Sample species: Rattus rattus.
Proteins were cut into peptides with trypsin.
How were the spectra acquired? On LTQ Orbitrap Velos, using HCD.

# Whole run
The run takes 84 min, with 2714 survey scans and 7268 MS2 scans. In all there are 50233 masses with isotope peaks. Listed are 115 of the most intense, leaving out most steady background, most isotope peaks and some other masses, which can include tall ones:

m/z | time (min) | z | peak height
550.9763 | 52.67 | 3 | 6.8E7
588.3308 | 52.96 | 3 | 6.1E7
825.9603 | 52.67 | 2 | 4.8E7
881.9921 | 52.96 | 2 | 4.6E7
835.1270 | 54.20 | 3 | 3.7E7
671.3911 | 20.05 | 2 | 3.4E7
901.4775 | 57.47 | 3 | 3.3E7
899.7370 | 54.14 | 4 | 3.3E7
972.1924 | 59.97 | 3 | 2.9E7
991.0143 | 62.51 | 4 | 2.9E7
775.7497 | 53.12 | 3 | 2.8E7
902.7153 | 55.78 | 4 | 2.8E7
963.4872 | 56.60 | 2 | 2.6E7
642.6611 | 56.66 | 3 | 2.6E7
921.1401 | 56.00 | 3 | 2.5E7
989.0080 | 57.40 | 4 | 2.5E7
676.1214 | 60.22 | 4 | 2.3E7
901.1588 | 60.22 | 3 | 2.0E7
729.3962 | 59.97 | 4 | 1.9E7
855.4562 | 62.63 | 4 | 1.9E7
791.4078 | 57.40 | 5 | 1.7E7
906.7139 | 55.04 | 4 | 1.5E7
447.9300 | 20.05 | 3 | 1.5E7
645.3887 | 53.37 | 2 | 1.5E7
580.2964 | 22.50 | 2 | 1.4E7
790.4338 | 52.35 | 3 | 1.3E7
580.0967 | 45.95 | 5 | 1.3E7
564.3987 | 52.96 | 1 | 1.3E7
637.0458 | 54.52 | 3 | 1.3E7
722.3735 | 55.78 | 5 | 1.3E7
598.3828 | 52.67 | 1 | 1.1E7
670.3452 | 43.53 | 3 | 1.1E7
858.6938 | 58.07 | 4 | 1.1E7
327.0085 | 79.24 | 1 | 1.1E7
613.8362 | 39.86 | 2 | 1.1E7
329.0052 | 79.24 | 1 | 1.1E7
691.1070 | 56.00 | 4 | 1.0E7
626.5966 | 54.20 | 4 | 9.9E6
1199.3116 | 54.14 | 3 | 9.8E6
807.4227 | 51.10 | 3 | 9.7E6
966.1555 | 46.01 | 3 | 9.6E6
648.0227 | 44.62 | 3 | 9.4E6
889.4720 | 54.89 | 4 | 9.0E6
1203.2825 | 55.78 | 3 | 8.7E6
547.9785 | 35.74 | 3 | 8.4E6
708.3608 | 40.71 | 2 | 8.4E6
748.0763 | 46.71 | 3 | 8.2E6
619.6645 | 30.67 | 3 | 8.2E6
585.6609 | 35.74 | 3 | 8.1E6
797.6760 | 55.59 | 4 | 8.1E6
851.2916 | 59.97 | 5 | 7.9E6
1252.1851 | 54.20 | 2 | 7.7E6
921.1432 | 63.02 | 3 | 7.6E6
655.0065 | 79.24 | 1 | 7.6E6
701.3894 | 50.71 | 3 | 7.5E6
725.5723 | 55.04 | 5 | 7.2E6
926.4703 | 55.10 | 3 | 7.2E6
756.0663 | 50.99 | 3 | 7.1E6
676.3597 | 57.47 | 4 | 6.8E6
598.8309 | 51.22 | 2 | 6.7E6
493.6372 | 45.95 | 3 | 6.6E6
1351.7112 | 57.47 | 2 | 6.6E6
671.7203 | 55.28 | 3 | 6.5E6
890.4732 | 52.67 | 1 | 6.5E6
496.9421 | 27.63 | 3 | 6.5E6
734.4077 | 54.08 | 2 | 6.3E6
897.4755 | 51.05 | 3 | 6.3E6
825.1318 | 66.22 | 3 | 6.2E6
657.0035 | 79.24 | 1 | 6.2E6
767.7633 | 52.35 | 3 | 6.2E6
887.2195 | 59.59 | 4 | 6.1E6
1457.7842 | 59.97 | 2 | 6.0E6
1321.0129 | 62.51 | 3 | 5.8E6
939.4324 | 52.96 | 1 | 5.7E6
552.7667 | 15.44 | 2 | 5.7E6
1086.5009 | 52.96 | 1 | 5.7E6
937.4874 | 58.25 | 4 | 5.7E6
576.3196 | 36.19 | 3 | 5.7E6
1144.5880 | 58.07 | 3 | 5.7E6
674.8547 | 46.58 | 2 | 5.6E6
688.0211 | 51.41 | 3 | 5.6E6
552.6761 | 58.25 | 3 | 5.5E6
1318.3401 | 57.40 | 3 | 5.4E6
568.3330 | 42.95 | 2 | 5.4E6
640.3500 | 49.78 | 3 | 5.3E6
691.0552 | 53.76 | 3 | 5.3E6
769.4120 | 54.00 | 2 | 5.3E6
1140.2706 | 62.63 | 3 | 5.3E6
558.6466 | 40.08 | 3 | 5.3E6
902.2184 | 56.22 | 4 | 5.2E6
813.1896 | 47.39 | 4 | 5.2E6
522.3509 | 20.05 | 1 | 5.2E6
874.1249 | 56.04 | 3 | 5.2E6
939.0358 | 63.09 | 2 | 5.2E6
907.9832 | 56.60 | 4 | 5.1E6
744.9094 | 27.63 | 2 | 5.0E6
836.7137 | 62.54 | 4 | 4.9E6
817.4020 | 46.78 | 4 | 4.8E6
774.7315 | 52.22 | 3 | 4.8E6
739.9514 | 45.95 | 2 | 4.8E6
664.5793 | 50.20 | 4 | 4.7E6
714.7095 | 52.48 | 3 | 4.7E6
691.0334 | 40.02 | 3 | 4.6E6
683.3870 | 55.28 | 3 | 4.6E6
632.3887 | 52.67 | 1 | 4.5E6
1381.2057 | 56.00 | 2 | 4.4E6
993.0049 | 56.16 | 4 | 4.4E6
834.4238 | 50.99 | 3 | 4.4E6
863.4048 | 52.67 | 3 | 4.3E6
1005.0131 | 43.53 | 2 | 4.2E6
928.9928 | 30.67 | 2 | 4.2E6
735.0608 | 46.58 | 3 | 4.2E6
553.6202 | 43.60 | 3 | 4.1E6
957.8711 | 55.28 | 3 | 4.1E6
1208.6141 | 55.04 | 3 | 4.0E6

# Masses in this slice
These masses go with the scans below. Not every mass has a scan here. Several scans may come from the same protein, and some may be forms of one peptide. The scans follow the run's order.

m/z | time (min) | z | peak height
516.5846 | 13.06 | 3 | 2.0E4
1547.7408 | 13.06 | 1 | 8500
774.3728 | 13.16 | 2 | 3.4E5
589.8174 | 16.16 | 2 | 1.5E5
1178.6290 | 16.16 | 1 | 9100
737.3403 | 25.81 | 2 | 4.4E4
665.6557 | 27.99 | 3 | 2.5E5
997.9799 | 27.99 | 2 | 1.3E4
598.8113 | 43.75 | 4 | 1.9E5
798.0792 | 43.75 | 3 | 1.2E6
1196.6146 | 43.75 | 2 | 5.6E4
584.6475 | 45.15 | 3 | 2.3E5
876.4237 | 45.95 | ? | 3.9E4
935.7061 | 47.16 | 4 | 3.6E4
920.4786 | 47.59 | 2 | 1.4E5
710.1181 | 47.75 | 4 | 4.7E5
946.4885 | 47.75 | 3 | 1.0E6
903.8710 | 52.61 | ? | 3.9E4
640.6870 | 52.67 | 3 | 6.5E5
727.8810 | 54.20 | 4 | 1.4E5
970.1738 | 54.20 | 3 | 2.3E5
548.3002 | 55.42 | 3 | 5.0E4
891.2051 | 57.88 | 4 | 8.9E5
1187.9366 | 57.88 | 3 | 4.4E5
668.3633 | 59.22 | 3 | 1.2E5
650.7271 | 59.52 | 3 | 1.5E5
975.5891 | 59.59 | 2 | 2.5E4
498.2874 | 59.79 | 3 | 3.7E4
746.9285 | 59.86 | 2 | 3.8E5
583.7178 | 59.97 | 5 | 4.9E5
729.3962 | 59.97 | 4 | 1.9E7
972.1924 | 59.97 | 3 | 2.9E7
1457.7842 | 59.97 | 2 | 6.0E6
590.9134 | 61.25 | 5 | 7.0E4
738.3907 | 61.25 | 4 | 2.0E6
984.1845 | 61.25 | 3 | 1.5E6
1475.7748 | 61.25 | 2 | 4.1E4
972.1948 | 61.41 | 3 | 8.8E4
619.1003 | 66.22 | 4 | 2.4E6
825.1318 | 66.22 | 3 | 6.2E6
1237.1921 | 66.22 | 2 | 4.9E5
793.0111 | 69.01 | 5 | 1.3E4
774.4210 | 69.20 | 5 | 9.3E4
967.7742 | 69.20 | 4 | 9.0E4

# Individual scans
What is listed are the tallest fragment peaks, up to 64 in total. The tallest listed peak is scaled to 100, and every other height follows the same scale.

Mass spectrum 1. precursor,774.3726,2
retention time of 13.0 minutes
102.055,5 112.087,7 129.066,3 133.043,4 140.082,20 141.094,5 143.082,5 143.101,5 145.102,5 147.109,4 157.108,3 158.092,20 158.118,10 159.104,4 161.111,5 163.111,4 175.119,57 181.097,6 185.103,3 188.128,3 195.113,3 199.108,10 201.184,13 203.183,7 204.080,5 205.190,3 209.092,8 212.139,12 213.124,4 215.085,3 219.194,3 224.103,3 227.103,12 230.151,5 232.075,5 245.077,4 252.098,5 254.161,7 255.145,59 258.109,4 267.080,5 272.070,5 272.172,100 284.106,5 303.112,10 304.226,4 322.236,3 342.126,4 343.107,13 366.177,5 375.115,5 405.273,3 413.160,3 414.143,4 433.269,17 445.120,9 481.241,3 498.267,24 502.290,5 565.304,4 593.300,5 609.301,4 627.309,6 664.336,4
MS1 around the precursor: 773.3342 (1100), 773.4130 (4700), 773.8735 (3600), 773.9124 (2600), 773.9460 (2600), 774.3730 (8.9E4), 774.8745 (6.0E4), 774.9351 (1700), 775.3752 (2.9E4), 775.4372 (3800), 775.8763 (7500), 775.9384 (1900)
Best hit: (+304.21)-QC(+57.02)AAADEPEPR
Confidence: almost certain
Labelled peaks: 272.172 y2, 255.145 y2-NH3, 175.119 y1, 498.267 y4, 158.092 y1-NH3, 433.269 b1, 227.103 internal-EP, 199.108 internal-EP-CO, 303.112 internal-C(+57.02)AA, 209.092 internal-EP-H2O, 112.087 Imm-R-NH3, 254.161 y2-H2O, 627.309 y5, 232.075 internal-C(+57.02)A, 593.300 b2, 143.082 internal-AA, 102.055 Imm-E, 204.080 internal-C(+57.02)A-CO, 664.336 b3, 245.077 internal-DE, 565.304 a2, 133.043 Imm-C(cam), 258.109 internal-AAD, 342.126 internal-DEP, 609.301 y5-H2O, 405.273 a1, 413.160 internal-ADEP, 481.241 y4-NH3, 157.108 y1-H2O

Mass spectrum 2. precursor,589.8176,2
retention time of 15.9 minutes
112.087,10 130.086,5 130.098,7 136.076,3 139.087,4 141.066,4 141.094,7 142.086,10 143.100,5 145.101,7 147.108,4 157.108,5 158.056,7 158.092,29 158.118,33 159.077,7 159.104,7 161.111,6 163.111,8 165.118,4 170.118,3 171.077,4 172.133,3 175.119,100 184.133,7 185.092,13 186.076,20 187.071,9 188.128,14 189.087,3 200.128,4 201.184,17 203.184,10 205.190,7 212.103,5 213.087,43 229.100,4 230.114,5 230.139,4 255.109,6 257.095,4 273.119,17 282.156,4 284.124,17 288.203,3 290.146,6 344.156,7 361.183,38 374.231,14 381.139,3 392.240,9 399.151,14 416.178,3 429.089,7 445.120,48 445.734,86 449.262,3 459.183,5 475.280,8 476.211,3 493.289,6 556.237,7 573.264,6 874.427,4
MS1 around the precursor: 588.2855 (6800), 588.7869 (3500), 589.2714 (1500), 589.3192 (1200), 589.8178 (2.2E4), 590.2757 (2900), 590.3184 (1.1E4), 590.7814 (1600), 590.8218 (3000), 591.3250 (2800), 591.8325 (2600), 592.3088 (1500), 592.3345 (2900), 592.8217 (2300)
Best hit: (+304.21)-STLPDADR
Confidence: almost certain
Labelled peaks: 175.119 y1, 361.183 y3, 158.092 y1-NH3, 273.119 y2-NH3, 284.124 internal-PDA, 399.151 internal-PDAD, 112.087 Imm-R-NH3, 475.280 b2-H2O, 556.237 y5-NH3, 344.156 y3-NH3, 573.264 y5, 290.146 y2, 493.289 b2, 157.108 y1-H2O, 459.183 y4-NH3, 476.211 y4

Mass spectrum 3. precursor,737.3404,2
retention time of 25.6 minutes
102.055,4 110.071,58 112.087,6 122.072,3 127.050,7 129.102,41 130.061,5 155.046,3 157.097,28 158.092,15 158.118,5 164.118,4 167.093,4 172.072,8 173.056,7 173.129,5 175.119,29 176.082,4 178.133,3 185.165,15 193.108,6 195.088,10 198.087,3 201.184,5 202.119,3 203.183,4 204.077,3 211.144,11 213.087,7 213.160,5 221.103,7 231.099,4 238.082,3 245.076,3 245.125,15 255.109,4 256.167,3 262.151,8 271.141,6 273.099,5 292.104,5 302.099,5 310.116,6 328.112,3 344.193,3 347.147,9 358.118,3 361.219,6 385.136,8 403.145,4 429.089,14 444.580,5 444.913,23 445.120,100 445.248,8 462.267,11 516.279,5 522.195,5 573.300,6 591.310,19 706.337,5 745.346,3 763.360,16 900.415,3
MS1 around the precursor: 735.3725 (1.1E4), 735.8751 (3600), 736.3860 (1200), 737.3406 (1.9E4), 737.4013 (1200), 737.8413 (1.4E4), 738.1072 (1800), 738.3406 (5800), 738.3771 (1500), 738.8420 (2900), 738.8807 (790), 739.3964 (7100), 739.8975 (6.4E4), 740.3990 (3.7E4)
Best hit: not identified

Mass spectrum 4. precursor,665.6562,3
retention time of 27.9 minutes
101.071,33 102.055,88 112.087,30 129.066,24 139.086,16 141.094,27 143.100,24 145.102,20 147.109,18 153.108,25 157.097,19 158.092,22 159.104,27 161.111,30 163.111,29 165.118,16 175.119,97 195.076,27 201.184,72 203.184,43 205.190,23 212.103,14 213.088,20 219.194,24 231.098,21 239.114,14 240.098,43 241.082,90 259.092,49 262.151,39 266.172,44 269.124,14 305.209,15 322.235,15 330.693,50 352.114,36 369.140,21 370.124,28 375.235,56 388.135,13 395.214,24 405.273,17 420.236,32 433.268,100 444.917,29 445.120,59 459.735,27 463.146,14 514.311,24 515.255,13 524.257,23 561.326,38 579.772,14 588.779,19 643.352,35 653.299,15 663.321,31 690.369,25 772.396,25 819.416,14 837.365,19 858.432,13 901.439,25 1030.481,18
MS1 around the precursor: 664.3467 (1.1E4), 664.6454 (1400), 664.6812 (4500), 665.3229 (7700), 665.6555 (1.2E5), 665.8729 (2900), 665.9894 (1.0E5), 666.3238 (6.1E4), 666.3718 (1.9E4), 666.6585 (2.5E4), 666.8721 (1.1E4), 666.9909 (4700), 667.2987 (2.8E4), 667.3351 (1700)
Best hit: (+304.21)-QQEEEEEEERLSR
Confidence: almost certain
Labelled peaks: 433.268 b1, 175.119 y1, 102.055 Imm-E, 375.235 y3, 330.693 y5++, 266.172 y4++, 262.151 y2, 561.326 b2, 643.352 y5-NH3, 101.071 Imm-Q, 112.087 Imm-R-NH3, 370.124 internal-EEE-H2O, 459.735 y7++, 772.396 y6-NH3, 690.369 b3, 901.439 y7-NH3, 514.311 y4-NH3, 395.214 y6++, 524.257 y8++, 158.092 y1-NH3, 588.779 y9++, 1030.481 y8-NH3, 405.273 a1, 653.299 y10++, 305.209 intact tag, 819.416 b4, 579.772 y9-H2O++, 388.135 internal-EEE, 515.255 y8-H2O++

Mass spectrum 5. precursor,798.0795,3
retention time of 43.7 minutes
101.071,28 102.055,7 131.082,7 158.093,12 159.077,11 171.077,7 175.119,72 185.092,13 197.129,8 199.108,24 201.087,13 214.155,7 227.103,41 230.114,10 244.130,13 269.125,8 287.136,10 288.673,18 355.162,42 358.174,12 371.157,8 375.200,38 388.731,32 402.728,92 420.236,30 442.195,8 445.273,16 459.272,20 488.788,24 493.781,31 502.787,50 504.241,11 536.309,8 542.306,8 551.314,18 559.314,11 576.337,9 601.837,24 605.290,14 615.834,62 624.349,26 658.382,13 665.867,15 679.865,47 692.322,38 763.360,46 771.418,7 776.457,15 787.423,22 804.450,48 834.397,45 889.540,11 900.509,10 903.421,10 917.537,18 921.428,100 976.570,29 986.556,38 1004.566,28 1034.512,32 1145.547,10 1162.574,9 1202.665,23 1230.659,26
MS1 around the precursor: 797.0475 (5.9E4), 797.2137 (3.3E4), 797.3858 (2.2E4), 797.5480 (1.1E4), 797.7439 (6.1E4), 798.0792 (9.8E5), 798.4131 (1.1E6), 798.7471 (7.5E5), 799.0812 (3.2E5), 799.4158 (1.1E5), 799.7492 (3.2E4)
Best hit: (+304.21)-DRVEISPEQLSAASTEAER
Confidence: almost certain
Labelled peaks: 921.428 y9, 402.728 b4++, 175.119 y1, 615.834 b8++, 502.787 b6++, 804.450 b4, 679.865 b9++, 763.360 y7, 834.397 y8, 355.162 internal-PEQ, 227.103 internal-PE, 692.322 y6, 375.200 y3, 986.556 b6-H2O, 1034.512 y10, 493.781 b6-H2O++, 420.236 b1, 976.570 a6, 101.071 Imm-Q, 1004.566 b6, 1230.659 b8, 199.108 internal-PE-CO, 1202.665 a8, 787.423 b4-NH3, 459.272 b5++, 551.314 b7++, 917.537 b5, 288.673 b2++, 776.457 a4, 605.290 y5, 201.087 internal-EA, 185.092 internal-SP, 658.382 b3-NH3, 158.093 y1-NH3, 358.174 y3-NH3, 559.314 b2-NH3, 159.077 internal-SA, 504.241 y4, 889.540 a5, 900.509 b5-NH3, 1145.547 y11-NH3, 287.136 y2-NH3, 903.421 y9-H2O, 230.114 internal-SAA, 1162.574 y11, 576.337 b2, 442.195 internal-SPEQ, 542.306 b7-H2O++, 131.082 internal-SA-CO, 102.055 Imm-E, 771.418 b11-NH3++

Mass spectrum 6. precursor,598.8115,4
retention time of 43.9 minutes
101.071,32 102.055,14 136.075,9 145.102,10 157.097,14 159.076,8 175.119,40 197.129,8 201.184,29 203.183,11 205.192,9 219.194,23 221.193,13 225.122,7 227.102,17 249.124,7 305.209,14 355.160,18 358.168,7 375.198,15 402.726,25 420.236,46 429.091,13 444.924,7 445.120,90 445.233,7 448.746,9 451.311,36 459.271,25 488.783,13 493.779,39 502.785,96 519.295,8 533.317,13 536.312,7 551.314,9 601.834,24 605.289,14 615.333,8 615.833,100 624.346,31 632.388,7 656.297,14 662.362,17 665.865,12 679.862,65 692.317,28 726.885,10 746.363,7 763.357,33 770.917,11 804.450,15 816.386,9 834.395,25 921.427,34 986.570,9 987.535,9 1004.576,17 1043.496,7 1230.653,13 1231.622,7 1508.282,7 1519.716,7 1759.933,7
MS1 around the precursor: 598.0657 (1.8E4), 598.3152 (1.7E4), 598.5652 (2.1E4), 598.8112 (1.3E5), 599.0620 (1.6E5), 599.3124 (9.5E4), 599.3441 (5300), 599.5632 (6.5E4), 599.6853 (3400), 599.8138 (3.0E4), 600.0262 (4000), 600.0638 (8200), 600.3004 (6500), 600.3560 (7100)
Same neutral mass as scan 5, at another charge and at about the same time. The peaks in common include scan 5's b9++, y1, y3, y5, y6, y7, y8 and y9.
Best hit: (+304.21)-DRVEISPEQLSAASTEAER
Confidence: almost certain
Labelled peaks: 615.833 b8++, 502.785 b6++, 679.862 b9++, 420.236 b1, 175.119 y1, 493.779 b6-H2O++, 921.427 y9, 763.357 y7, 101.071 Imm-Q, 692.317 y6, 834.395 y8, 402.726 b4++, 459.271 b5++, 355.160 internal-PEQ, 227.102 internal-PE, 1004.576 b6, 375.198 y3, 804.450 b4, 605.289 y5, 102.055 Imm-E, 305.209 intact tag, 1230.653 b8, 770.917 b11-H2O++, 551.314 b7++, 987.535 b6-NH3, 816.386 y8-H2O, 159.076 internal-SA, 358.168 y3-NH3

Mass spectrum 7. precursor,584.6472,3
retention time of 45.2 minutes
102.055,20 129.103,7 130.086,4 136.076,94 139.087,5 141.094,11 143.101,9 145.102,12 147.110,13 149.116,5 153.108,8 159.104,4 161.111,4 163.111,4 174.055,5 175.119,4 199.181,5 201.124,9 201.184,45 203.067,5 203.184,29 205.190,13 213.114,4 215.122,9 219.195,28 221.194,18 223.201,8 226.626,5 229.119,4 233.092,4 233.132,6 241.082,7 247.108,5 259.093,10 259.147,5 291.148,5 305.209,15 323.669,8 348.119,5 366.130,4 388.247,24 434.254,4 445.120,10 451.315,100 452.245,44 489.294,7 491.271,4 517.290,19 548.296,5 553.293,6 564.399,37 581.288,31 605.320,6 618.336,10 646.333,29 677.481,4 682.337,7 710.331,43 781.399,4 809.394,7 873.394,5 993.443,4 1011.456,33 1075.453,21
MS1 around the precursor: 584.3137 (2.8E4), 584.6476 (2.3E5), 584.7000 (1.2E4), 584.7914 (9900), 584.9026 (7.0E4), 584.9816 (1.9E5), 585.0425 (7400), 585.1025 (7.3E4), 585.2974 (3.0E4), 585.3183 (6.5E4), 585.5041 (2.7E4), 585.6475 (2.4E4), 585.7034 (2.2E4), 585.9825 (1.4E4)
Best hit: not identified

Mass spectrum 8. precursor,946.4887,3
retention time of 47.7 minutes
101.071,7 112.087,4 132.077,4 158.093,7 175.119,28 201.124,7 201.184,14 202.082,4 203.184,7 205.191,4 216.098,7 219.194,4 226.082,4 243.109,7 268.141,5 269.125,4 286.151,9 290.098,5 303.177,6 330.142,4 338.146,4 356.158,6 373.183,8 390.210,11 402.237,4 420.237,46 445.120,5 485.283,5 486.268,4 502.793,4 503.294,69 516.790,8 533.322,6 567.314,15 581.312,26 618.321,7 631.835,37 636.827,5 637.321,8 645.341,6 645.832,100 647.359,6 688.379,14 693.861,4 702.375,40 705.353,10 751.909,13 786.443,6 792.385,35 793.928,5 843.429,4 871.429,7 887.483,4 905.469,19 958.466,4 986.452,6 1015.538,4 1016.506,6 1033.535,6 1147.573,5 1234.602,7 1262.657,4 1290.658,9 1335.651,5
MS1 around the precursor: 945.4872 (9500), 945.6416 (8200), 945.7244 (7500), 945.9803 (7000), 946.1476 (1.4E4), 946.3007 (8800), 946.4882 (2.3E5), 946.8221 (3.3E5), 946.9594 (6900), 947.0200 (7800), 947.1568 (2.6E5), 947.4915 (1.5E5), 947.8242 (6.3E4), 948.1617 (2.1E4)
Best hit: (+304.21)-DLNRTQEELVTSNQLSSDLSQR
Confidence: almost certain
Labelled peaks: 645.832 b8++, 503.294 y4, 420.237 b1, 702.375 b9++, 792.385 y7, 175.119 y1, 581.312 b7++, 905.469 y8, 751.909 b10++, 390.210 y3, 705.353 y6, 1290.658 b8, 286.151 y2-NH3, 373.183 y3-NH3, 516.790 b6++, 637.321 b8-NH3++, 243.109 internal-NQ, 618.321 y5, 216.098 internal-SQ, 101.071 Imm-Q, 201.124 internal-VT, 158.093 y1-NH3, 1234.602 y11, 786.443 b4-NH3, 1016.506 y9-NH3, 1033.535 y9, 533.322 b2, 303.177 y2, 1147.573 y10, 1335.651 y12, 290.098 internal-SSD, 485.283 y4-H2O, 636.827 b8-H2O++, 693.861 b9-NH3++, 202.082 internal-SN, 112.087 Imm-R-NH3, 887.483 b5-NH3, 402.237 b4++, 486.268 y4-NH3, 330.142 internal-SNQ, 1262.657 a8

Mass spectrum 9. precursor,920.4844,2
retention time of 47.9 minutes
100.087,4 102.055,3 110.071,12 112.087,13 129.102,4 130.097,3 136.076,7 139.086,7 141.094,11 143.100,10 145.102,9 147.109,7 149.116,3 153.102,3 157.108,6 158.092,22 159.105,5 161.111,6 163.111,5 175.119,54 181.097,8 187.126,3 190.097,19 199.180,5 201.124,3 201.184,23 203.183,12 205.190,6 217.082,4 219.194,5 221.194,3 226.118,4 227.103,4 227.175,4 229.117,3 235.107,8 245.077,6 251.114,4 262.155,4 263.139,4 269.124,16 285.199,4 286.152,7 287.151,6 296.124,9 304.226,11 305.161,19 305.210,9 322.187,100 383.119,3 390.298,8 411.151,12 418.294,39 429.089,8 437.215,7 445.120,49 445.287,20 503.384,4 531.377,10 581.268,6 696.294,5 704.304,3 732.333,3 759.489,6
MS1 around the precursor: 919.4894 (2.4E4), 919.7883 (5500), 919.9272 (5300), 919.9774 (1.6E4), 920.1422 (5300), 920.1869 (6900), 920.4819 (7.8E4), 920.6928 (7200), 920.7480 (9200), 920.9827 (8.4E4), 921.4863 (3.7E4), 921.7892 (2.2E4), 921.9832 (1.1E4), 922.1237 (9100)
Best hit: (+304.21)-LLLDERPM(+15.99)DDFR
Confidence: almost certain
Labelled peaks: 322.187 y2, 175.119 y1, 418.294 b1, 158.092 y1-NH3, 305.161 y2-NH3, 112.087 Imm-R-NH3, 531.377 b2, 305.210 intact tag, 390.298 a1, 437.215 y3, 157.108 y1-H2O, 759.489 b4, 503.384 a2, 102.055 Imm-E, 732.333 y6-CH4SO

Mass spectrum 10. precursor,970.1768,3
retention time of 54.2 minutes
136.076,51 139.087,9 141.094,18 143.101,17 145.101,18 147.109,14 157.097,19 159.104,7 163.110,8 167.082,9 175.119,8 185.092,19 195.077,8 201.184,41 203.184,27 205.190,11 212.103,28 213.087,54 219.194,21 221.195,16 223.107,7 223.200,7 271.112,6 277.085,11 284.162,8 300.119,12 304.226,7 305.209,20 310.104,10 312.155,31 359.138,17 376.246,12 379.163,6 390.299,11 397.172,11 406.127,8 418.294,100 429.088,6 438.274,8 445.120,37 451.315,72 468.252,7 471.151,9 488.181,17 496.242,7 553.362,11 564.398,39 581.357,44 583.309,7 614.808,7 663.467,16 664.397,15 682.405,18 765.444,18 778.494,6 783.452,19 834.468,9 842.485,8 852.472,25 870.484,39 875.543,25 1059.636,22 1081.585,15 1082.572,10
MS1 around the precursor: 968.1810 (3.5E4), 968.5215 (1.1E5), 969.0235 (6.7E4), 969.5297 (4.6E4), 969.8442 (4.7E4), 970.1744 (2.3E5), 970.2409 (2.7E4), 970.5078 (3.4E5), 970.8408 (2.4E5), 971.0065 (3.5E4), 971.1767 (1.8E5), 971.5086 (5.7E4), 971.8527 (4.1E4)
Best hit: (+304.21)-LYTTSPNM(+15.99)EESYLPSPDVLK(+304.21)
Confidence: almost certain
Labelled peaks: 418.294 b1, 451.315 y1, 213.087 internal-PD, 136.076 Imm-Y, 581.357 b2, 870.484 b5, 564.398 y2, 312.155 internal-PDV, 212.103 internal-PN, 852.472 b5-H2O, 875.543 y5, 1059.636 y7, 305.209 intact tag, 157.097 internal-SP-CO, 783.452 b4, 185.092 internal-SP, 682.405 b3, 765.444 b4-H2O, 488.181 internal-PNM(+15.99)E, 359.138 internal-PNM(+15.99), 663.467 y3, 1081.585 b7, 664.397 b3-H2O, 300.119 internal-SPD, 553.362 a2, 397.172 internal-PSPD, 277.085 internal-M(+15.99)E, 390.299 a1, 1082.572 b7 M+1, 167.082 internal-SP-H2O, 438.274 y5++, 406.127 internal-M(+15.99)EE, 842.485 a5, 496.242 internal-PSPDV, 778.494 y4

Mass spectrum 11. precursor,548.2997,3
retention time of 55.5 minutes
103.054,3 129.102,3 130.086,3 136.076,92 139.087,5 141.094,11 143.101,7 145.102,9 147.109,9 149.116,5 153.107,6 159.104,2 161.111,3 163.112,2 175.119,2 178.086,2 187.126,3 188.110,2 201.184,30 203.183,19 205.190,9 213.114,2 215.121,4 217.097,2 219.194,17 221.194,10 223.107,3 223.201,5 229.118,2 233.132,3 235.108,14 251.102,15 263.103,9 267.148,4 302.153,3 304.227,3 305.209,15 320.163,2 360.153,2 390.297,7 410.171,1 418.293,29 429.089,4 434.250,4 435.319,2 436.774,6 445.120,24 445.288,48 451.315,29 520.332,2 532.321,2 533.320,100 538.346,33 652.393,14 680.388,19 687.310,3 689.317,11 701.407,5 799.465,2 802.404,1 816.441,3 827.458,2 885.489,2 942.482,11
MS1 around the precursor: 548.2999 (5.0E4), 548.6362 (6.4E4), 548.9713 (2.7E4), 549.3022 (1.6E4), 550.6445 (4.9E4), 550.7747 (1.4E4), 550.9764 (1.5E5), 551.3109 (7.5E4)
Best hit: (+304.21)-IDFFDYSK(+304.21)
Confidence: almost certain
Labelled peaks: 533.320 b2, 136.076 Imm-Y, 538.346 y2, 451.315 y1, 418.293 b1, 680.388 b3, 251.102 internal-YS, 305.209 intact tag, 235.108 internal-DF-CO, 652.393 a3, 942.482 b5, 263.103 internal-DF, 390.297 a1, 701.407 y3, 223.107 internal-YS-CO, 816.441 y4, 799.465 a4, 827.458 b4, 520.332 y2-H2O, 410.171 internal-DFF

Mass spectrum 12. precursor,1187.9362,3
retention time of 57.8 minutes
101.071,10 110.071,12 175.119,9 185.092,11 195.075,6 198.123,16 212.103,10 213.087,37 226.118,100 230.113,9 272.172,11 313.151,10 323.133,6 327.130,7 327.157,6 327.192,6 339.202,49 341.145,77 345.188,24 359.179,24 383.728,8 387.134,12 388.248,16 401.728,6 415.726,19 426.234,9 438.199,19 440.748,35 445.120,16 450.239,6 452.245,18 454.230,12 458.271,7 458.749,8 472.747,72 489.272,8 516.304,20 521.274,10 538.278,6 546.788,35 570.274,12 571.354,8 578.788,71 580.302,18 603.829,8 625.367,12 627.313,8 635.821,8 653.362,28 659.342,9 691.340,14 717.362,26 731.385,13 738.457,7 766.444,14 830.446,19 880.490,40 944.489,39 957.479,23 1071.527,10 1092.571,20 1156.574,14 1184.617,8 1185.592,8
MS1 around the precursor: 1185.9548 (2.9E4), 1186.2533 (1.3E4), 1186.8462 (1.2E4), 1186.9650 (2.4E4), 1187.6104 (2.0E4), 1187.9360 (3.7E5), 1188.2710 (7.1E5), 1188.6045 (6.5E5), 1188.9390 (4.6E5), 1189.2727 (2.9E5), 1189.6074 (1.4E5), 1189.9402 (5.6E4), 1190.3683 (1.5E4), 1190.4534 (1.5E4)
Best hit: (+304.21)-M(+15.99)QHLNPDPQLIPDQITTDINPEC(+57.02)LVSPR
Confidence: almost certain
Labelled peaks: 341.145 internal-DPQ, 472.747 b5++, 578.788 b7++, 339.202 internal-PQL, 880.490 b5-CH4SO, 944.489 b5, 653.362 b3-CH4SO, 717.362 b3, 957.479 y8, 1092.571 b7-CH4SO, 516.304 b2-CH4SO, 415.726 b4++, 438.199 internal-PDPQ, 830.446 b4, 452.245 b1, 580.302 b2, 691.340 b9++, 1156.574 b7, 766.444 b4-CH4SO, 731.385 y6, 110.071 Imm-H, 570.274 b7-NH3++, 454.230 internal-DPQL, 387.134 internal-PEC(+57.02), 272.172 y2, 521.274 b6++, 1071.527 y9, 101.071 Imm-Q, 175.119 y1, 1184.617 y10, 627.313 b8++, 571.354 y5, 458.271 y4, 327.130 internal-NPD

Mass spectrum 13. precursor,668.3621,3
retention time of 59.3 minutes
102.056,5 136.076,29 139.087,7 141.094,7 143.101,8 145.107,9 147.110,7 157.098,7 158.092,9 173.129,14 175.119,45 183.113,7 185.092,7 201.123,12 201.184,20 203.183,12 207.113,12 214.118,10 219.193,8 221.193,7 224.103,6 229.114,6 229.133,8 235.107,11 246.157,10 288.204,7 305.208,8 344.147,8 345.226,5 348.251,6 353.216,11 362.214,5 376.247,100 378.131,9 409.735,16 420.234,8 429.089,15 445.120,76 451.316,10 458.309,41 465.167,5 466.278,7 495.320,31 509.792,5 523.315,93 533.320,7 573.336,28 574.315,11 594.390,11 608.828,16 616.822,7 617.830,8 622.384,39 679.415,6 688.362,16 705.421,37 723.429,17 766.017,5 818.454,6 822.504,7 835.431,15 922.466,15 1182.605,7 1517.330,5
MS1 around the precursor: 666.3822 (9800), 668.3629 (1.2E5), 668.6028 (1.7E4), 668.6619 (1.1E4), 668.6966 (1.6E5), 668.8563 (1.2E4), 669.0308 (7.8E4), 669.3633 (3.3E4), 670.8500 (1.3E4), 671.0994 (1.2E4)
Best hit: (+304.21)-AFVTVGTTSFDDLVAR
Confidence: almost certain
Labelled peaks: 376.247 b1, 523.315 b2, 175.119 y1, 458.309 y4, 622.384 b3, 705.421 b4-H2O, 495.320 a2, 573.336 y5, 723.429 b4, 688.362 y6, 922.466 y8, 835.431 y7, 173.129 internal-VT-CO, 201.123 internal-VT, 207.113 internal-SF-CO, 235.107 internal-SF, 594.390 a3, 246.157 y2, 378.131 internal-FDD, 158.092 y1-NH3, 305.208 intact tag, 229.133 y2-NH3, 344.147 internal-DDL, 183.113 internal-VT-H2O, 822.504 b5, 157.098 internal-VG, 348.251 a1, 229.114 internal-DL, 465.167 internal-SFDD, 345.226 y3

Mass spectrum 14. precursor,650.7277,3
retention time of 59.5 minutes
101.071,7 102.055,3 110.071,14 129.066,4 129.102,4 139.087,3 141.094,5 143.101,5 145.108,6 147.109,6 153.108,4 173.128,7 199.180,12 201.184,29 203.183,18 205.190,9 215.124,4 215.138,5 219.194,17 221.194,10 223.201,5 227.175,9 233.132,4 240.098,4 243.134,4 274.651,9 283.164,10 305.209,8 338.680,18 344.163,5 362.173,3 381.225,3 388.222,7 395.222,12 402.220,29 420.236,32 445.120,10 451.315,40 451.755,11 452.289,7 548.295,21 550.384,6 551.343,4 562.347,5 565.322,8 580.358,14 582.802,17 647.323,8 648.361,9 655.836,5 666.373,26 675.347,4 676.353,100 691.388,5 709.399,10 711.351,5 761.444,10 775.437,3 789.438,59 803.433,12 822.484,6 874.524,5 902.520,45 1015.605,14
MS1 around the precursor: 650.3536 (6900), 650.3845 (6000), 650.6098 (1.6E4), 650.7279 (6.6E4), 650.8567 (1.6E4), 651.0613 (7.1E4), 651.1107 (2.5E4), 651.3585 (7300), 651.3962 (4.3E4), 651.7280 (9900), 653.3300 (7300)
Best hit: (+304.21)-DQQILLLLEEK(+304.21)
Confidence: almost certain
Labelled peaks: 676.353 b3, 789.438 b4, 902.520 b5, 451.315 y1, 420.236 b1, 548.295 b2, 1015.605 b6, 580.358 y2, 199.180 internal-IL-CO, 761.444 a4, 709.399 y3, 227.175 internal-IL, 648.361 a3, 305.209 intact tag, 101.071 Imm-Q, 822.484 y4, 562.347 y2-H2O, 215.138 internal-LE-CO, 691.388 y3-H2O, 874.524 a5, 243.134 internal-LE, 102.055 Imm-E

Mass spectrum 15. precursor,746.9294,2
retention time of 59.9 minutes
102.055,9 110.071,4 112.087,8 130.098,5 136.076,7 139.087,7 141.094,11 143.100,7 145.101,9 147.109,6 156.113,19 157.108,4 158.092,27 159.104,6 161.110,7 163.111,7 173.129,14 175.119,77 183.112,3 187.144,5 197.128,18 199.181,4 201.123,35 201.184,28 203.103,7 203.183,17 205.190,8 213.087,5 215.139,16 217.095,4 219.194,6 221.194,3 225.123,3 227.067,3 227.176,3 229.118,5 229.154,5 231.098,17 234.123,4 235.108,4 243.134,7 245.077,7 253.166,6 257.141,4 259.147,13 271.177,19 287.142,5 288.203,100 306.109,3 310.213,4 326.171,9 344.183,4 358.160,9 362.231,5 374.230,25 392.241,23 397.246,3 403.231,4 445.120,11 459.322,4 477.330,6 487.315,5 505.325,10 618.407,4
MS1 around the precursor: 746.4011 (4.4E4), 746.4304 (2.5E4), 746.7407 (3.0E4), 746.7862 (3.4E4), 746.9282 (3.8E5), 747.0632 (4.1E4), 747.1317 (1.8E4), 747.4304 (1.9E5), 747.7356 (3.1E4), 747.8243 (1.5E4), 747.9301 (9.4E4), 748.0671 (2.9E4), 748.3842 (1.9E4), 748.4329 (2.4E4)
Best hit: (+304.21)-SLLTEIEDLR
Confidence: almost certain
Labelled peaks: 288.203 y2, 175.119 y1, 158.092 y1-NH3, 392.241 b1, 271.177 y2-NH3, 505.325 b2, 358.160 internal-IED, 102.055 Imm-E, 326.171 internal-LTE-H2O, 112.087 Imm-R-NH3, 477.330 a2, 487.315 b2-H2O, 344.183 internal-LTE, 403.231 y3, 618.407 b3, 157.108 y1-H2O

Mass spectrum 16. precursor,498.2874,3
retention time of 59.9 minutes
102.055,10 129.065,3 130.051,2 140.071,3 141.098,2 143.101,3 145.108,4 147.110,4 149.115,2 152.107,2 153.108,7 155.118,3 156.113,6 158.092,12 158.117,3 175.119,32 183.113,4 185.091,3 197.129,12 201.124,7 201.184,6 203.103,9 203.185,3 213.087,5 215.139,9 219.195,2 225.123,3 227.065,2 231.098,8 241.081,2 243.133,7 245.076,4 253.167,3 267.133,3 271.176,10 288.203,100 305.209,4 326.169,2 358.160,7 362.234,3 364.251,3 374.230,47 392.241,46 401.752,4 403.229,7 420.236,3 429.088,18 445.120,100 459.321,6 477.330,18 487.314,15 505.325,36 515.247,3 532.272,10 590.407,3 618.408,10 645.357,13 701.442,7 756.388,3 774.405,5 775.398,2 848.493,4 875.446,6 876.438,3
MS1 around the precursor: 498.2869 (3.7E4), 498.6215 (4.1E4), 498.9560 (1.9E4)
The same neutral mass as scan 15, at another charge and at about the same time. Recurring here: scan 15's b1, b2, b3, y1, y2 and y3.
Best hit: (+304.21)-SLLTEIEDLR
Confidence: almost certain
Labelled peaks: 288.203 y2, 392.241 b1, 505.325 b2, 175.119 y1, 477.330 a2, 487.314 b2-H2O, 645.357 y5, 197.129 internal-LT-H2O, 158.092 y1-NH3, 618.408 b3, 271.176 y2-NH3, 102.055 Imm-E, 532.272 y4, 215.139 internal-LT, 203.103 internal-TE-CO, 231.098 internal-TE, 403.229 y3, 358.160 internal-IED, 243.133 internal-EI, 701.442 b4-H2O, 875.446 y7, 774.405 y6, 213.087 internal-TE-H2O, 305.209 intact tag, 245.076 internal-ED, 848.493 b5, 756.388 y6-H2O, 515.247 y4-NH3, 225.123 internal-EI-H2O, 364.251 a1, 876.438 y7 M+1, 775.398 y6 M+1, 227.065 internal-ED-H2O

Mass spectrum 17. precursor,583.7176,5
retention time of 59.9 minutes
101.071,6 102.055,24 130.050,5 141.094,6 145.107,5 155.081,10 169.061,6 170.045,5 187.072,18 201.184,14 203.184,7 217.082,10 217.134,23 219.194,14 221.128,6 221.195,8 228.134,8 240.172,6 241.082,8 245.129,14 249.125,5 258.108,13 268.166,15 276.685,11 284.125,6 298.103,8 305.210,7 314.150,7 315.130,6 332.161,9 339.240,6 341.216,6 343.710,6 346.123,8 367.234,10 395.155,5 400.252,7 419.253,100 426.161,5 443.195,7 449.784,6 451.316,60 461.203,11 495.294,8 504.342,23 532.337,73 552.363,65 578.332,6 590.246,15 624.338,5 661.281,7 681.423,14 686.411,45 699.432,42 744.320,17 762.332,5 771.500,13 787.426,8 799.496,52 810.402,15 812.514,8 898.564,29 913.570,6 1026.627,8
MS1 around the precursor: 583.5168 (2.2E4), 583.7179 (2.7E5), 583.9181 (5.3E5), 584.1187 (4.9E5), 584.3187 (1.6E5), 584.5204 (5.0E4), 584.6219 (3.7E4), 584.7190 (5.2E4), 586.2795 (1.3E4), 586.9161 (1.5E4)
Best hit: (+304.21)-NLPGLVQEGEPFSEEATLFTK(+304.21)
Confidence: almost certain
Labelled peaks: 419.253 b1, 532.337 b2, 552.363 y2, 451.316 y1, 799.496 b5, 686.411 b4, 699.432 y3, 898.564 b6, 102.055 Imm-E, 504.342 a2, 217.134 internal-PF-CO, 187.072 internal-EG, 590.246 internal-PFSEE, 268.166 internal-LPG, 245.129 internal-PF, 681.423 y3-H2O, 771.500 a5, 258.108 internal-QE, 276.685 y2++, 461.203 internal-EPFS, 155.081 internal-PG, 367.234 internal-PGLV, 217.082 internal-SE, 332.161 internal-PFS, 1026.627 b7, 495.294 internal-PGLVQ, 812.514 y4, 787.426 y11++, 228.134 internal-VQ, 346.123 internal-SEE, 314.150 internal-PFS-H2O, 661.281 internal-PFSEEA, 305.210 intact tag, 221.128 internal-FT-CO, 284.125 internal-GEP, 315.130 internal-QEG, 341.216 y3-H2O++, 913.570 y5, 101.071 Imm-Q, 169.061 internal-EG-H2O, 624.338 internal-PGLVQE, 249.125 internal-FT

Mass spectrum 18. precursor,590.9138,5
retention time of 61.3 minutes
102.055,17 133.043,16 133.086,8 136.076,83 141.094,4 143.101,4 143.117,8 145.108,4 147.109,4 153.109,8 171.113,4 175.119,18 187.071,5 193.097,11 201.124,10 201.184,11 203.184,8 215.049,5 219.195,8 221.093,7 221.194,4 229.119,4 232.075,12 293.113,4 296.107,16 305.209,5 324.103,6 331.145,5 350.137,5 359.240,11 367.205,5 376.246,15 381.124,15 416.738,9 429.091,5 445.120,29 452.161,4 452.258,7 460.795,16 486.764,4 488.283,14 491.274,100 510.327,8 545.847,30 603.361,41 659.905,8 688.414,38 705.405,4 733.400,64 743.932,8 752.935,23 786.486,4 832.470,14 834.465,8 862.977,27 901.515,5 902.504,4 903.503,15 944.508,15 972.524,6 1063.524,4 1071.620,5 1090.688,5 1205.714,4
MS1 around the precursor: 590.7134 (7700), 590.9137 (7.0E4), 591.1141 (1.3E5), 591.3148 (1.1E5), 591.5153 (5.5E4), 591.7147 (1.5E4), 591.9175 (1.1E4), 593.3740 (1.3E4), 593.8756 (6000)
Best hit: (+304.21)-ADIEVAC(+57.02)YGYEGIDAVK(+304.21)EALR
Confidence: almost certain
Labelled peaks: 491.274 b2, 136.076 Imm-Y, 733.400 b4, 603.361 y8++, 688.414 y10++, 545.847 y7++, 862.977 y13++, 752.935 y11++, 175.119 y1, 102.055 Imm-E, 296.107 internal-C(+57.02)Y-CO, 460.795 y5++, 133.043 Imm-C(cam), 376.246 b1, 944.508 y14++, 903.503 b6, 381.124 internal-C(+57.02)YG, 488.283 y4, 832.470 b5, 232.075 internal-AC(+57.02), 193.097 internal-YG-CO, 359.240 y3, 201.124 internal-DI-CO, 743.932 y11-H2O++, 510.327 y6++, 834.465 y12++, 143.117 internal-VA-CO, 659.905 y9++, 221.093 internal-YG, 324.103 internal-C(+57.02)Y, 350.137 internal-GYE, 305.209 intact tag, 331.145 internal-VAC(+57.02), 187.071 internal-EG, 1090.688 y7, 171.113 internal-VA, 705.405 a4, 229.119 internal-DI, 1205.714 y8, 452.161 internal-AC(+57.02)YG, 293.113 internal-YE

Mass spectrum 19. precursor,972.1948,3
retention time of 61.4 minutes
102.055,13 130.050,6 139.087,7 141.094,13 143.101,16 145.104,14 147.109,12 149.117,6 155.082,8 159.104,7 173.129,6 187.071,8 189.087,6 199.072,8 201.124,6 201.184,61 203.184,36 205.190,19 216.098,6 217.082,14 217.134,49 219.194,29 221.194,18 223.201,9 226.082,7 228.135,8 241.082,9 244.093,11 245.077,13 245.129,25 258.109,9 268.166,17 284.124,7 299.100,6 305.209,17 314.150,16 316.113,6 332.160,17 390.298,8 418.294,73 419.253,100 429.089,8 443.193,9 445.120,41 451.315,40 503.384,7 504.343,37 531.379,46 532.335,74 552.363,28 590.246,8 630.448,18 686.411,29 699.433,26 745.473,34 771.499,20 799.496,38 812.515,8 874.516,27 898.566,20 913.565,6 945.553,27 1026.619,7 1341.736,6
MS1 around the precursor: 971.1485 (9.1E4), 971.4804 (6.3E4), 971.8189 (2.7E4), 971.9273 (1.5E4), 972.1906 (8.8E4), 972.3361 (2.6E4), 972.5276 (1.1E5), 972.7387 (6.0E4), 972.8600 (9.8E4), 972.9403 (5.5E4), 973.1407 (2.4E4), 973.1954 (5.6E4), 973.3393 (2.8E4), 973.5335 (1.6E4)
Same neutral mass as scan 17, at another charge. Recurring here: that scan's b5, b6, b7, y1, y2, y3, y4 and y5.
Best hit: (+304.21)-NLPGLVQEGEPFSEEATLFTK(+304.21)
Confidence: almost certain
Labelled peaks: 419.253 b1, 532.335 b2, 451.315 y1, 799.496 b5, 504.343 a2, 686.411 b4, 552.363 y2, 699.433 y3, 898.566 b6, 771.499 a5, 305.209 intact tag, 332.160 internal-PFS, 268.166 internal-LPG, 314.150 internal-PFS-H2O, 102.055 Imm-E, 812.515 y4, 590.246 internal-PFSEE, 284.124 internal-GEP, 1026.619 b7, 316.113 internal-EGE, 913.565 y5, 1341.736 b10

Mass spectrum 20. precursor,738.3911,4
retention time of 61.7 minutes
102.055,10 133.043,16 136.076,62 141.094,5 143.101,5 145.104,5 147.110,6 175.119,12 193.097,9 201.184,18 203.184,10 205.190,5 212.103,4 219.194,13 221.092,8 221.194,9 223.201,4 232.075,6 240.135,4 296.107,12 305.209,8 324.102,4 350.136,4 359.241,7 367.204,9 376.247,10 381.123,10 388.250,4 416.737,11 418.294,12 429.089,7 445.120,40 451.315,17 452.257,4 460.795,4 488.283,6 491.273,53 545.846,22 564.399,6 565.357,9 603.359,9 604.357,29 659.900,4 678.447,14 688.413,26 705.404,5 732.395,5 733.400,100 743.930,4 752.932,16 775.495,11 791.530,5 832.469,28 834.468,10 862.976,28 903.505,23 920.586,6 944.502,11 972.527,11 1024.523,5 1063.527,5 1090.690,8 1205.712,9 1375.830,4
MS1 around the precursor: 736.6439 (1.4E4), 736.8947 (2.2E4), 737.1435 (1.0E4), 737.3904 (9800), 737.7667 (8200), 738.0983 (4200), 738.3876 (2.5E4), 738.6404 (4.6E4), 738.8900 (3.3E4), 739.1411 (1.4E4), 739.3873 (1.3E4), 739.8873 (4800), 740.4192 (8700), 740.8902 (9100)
Same neutral mass as scan 18, in a different charge state and at about the same time. The peaks in common include scan 18's y8, y8++, y9++, y10++, y11++, y12++, y13++ and y14++.
Best hit: (+304.21)-ADIEVAC(+57.02)YGYEGIDAVK(+304.21)EALR
Confidence: almost certain
Labelled peaks: 733.400 b4, 136.076 Imm-Y, 491.273 b2, 604.357 b3, 832.469 b5, 862.976 y13++, 688.413 y10++, 903.505 b6, 545.846 y7++, 133.043 Imm-C(cam), 752.932 y11++, 175.119 y1, 296.107 internal-C(+57.02)Y-CO, 944.502 y14++, 376.247 b1, 102.055 Imm-E, 834.468 y12++, 381.123 internal-C(+57.02)YG, 193.097 internal-YG-CO, 603.359 y8++, 1205.712 y8, 1090.690 y7, 305.209 intact tag, 221.092 internal-YG, 359.241 y3, 488.283 y4, 232.075 internal-AC(+57.02), 920.586 y5, 705.404 a4, 1024.523 y15++, 1063.527 b7, 743.930 y11-H2O++, 350.136 internal-GYE, 1375.830 y10, 659.900 y9++, 324.102 internal-C(+57.02)Y, 460.795 y5++

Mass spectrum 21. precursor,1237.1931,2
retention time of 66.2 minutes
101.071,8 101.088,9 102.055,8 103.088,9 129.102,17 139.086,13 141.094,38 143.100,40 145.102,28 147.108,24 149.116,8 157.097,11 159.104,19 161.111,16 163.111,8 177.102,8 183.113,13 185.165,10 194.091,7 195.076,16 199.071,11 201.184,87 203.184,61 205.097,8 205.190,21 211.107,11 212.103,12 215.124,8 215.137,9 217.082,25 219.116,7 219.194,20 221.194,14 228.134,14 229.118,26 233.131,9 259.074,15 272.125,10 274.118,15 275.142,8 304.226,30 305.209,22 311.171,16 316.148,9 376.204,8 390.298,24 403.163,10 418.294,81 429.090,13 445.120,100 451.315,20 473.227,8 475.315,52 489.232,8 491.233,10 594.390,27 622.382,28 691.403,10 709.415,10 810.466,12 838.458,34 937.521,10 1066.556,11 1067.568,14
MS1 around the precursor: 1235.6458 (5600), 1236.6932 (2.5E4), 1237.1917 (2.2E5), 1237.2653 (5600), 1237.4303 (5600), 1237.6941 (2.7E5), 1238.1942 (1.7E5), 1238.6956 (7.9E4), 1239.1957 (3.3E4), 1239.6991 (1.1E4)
Best hit: (+304.21)-LGFSEVELVQM(+15.99)VVDGVK(+304.21)
Confidence: almost certain
Labelled peaks: 418.294 b1, 475.315 b2, 838.458 b5, 622.382 b3, 594.390 a3, 390.298 a1, 305.209 intact tag, 451.315 y1, 1067.568 b7 M+1, 810.466 a5, 1066.556 b7, 272.125 internal-VDG, 709.415 b4, 937.521 b6, 691.403 b4-H2O, 316.148 internal-SEV, 102.055 Imm-E, 101.071 Imm-Q

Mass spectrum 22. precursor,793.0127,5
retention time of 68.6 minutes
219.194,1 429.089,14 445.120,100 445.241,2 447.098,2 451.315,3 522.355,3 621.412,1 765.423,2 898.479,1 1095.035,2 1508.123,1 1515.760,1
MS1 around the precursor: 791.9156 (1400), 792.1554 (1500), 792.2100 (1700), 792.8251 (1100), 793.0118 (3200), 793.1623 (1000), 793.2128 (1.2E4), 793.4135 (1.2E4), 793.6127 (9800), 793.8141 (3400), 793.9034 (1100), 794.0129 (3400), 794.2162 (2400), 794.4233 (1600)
Best hit: unknown

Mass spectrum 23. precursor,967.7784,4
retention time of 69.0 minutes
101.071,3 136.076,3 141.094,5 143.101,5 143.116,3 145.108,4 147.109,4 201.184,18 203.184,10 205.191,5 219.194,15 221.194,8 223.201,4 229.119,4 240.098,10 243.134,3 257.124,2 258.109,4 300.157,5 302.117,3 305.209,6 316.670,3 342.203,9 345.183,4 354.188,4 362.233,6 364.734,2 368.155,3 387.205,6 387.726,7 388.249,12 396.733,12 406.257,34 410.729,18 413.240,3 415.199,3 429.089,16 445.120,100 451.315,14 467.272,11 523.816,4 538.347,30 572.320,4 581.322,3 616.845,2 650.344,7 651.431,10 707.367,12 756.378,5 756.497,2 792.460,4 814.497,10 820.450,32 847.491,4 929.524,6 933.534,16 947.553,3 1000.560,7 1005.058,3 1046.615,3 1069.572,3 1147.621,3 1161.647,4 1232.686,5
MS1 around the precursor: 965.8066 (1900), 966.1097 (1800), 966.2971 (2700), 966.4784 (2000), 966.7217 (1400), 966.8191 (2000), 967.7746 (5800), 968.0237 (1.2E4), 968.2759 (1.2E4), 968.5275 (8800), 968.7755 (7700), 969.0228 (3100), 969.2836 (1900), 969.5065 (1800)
Best hit: (+304.21)-TPM(+15.99)GIILDALEQQEDSINK(+304.21)FADYISK(+304.21)
Confidence: almost certain
Labelled peaks: 406.257 b1, 820.450 b5, 538.347 y2, 933.534 b6, 451.315 y1, 707.367 b4, 814.497 y4, 651.431 y3, 342.203 internal-ILD, 1000.560 y6, 650.344 b3, 305.209 intact tag, 929.524 y5, 1232.686 b9, 300.157 internal-LDA, 792.460 a5, 1161.647 b8, 847.491 y9++, 1005.058 y12++, 413.240 internal-ILDA, 947.553 y11++, 136.076 Imm-Y, 302.117 internal-PM(+15.99)G, 1147.621 y7, 101.071 Imm-Q, 415.199 internal-PM(+15.99)GI, 1046.615 b7, 1069.572 y13++

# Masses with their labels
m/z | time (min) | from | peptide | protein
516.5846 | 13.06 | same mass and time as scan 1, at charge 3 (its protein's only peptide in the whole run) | (+304.21)-QC(+57.02)AAADEPEPR | Slc37a1 (rests on one peptide)
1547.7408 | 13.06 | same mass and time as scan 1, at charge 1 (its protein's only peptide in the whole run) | (+304.21)-QC(+57.02)AAADEPEPR | Slc37a1 (rests on one peptide)
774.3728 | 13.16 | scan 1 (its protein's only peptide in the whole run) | (+304.21)-QC(+57.02)AAADEPEPR | Slc37a1 (rests on one peptide)
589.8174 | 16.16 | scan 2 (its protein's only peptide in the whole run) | (+304.21)-STLPDADR | Actn4 (rests on one peptide)
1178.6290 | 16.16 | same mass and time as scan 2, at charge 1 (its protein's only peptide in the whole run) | (+304.21)-STLPDADR | Actn4 (rests on one peptide)
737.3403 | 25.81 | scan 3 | unknown | -
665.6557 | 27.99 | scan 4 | (+304.21)-QQEEEEEEERLSR | Chga
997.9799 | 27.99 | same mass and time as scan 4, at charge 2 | (+304.21)-QQEEEEEEERLSR | Chga
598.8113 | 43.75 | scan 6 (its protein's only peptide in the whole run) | (+304.21)-DRVEISPEQLSAASTEAER | Brcc3 (rests on one peptide)
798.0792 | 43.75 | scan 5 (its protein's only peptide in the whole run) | (+304.21)-DRVEISPEQLSAASTEAER | Brcc3 (rests on one peptide)
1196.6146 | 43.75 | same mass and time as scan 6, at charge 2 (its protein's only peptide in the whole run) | (+304.21)-DRVEISPEQLSAASTEAER | Brcc3 (rests on one peptide)
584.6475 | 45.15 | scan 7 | unknown | -
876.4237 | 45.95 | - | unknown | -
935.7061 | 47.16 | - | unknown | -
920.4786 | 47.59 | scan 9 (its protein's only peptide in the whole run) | (+304.21)-LLLDERPM(+15.99)DDFR | Pnma8b (rests on one peptide)
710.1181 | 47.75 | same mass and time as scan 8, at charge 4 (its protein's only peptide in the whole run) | (+304.21)-DLNRTQEELVTSNQLSSDLSQR | Golga1 (rests on one peptide)
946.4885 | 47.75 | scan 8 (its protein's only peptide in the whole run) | (+304.21)-DLNRTQEELVTSNQLSSDLSQR | Golga1 (rests on one peptide)
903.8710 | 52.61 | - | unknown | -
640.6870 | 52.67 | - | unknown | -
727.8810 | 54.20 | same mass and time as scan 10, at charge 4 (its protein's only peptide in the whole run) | (+304.21)-LYTTSPNM(+15.99)EESYLPSPDVLK(+304.21) | Plcl2 (rests on one peptide)
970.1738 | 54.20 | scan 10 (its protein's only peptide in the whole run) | (+304.21)-LYTTSPNM(+15.99)EESYLPSPDVLK(+304.21) | Plcl2 (rests on one peptide)
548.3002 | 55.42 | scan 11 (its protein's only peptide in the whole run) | (+304.21)-IDFFDYSK(+304.21) | Rnf216 (rests on one peptide)
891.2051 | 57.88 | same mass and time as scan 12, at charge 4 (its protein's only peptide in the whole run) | (+304.21)-M(+15.99)QHLNPDPQLIPDQITTDINPEC(+57.02)LVSPR | Fermt2 (rests on one peptide)
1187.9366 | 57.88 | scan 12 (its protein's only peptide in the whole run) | (+304.21)-M(+15.99)QHLNPDPQLIPDQITTDINPEC(+57.02)LVSPR | Fermt2 (rests on one peptide)
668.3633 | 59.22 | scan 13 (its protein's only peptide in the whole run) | (+304.21)-AFVTVGTTSFDDLVAR | Alg13 (rests on one peptide)
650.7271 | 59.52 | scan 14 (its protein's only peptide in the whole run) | (+304.21)-DQQILLLLEEK(+304.21) | Akap13 (rests on one peptide)
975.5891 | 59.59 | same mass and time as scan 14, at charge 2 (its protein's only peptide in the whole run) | (+304.21)-DQQILLLLEEK(+304.21) | Akap13 (rests on one peptide)
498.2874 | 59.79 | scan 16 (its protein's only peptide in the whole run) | (+304.21)-SLLTEIEDLR | Akap9 (rests on one peptide)
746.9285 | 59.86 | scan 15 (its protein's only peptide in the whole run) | (+304.21)-SLLTEIEDLR | Akap9 (rests on one peptide)
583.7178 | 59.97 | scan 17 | (+304.21)-NLPGLVQEGEPFSEEATLFTK(+304.21) | Snd1
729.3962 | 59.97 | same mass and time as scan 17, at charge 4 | (+304.21)-NLPGLVQEGEPFSEEATLFTK(+304.21) | Snd1
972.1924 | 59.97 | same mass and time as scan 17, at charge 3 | (+304.21)-NLPGLVQEGEPFSEEATLFTK(+304.21) | Snd1
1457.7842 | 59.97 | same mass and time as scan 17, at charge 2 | (+304.21)-NLPGLVQEGEPFSEEATLFTK(+304.21) | Snd1
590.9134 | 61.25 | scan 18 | (+304.21)-ADIEVAC(+57.02)YGYEGIDAVK(+304.21)EALR | Eif2s1
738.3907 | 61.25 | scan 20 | (+304.21)-ADIEVAC(+57.02)YGYEGIDAVK(+304.21)EALR | Eif2s1
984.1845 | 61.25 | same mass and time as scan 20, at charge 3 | (+304.21)-ADIEVAC(+57.02)YGYEGIDAVK(+304.21)EALR | Eif2s1
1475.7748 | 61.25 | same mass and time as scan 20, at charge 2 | (+304.21)-ADIEVAC(+57.02)YGYEGIDAVK(+304.21)EALR | Eif2s1
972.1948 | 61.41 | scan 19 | (+304.21)-NLPGLVQEGEPFSEEATLFTK(+304.21) | Snd1
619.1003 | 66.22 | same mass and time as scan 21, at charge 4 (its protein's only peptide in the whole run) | (+304.21)-LGFSEVELVQM(+15.99)VVDGVK(+304.21) | Ckb (rests on one peptide)
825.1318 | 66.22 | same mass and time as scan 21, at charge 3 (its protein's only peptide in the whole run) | (+304.21)-LGFSEVELVQM(+15.99)VVDGVK(+304.21) | Ckb (rests on one peptide)
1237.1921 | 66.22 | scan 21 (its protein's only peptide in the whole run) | (+304.21)-LGFSEVELVQM(+15.99)VVDGVK(+304.21) | Ckb (rests on one peptide)
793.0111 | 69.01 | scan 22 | unknown | -
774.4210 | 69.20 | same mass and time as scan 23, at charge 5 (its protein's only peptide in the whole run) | (+304.21)-TPM(+15.99)GIILDALEQQEDSINK(+304.21)FADYISK(+304.21) | Arl6ip5 (rests on one peptide)
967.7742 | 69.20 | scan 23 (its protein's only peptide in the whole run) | (+304.21)-TPM(+15.99)GIILDALEQQEDSINK(+304.21)FADYISK(+304.21) | Arl6ip5 (rests on one peptide)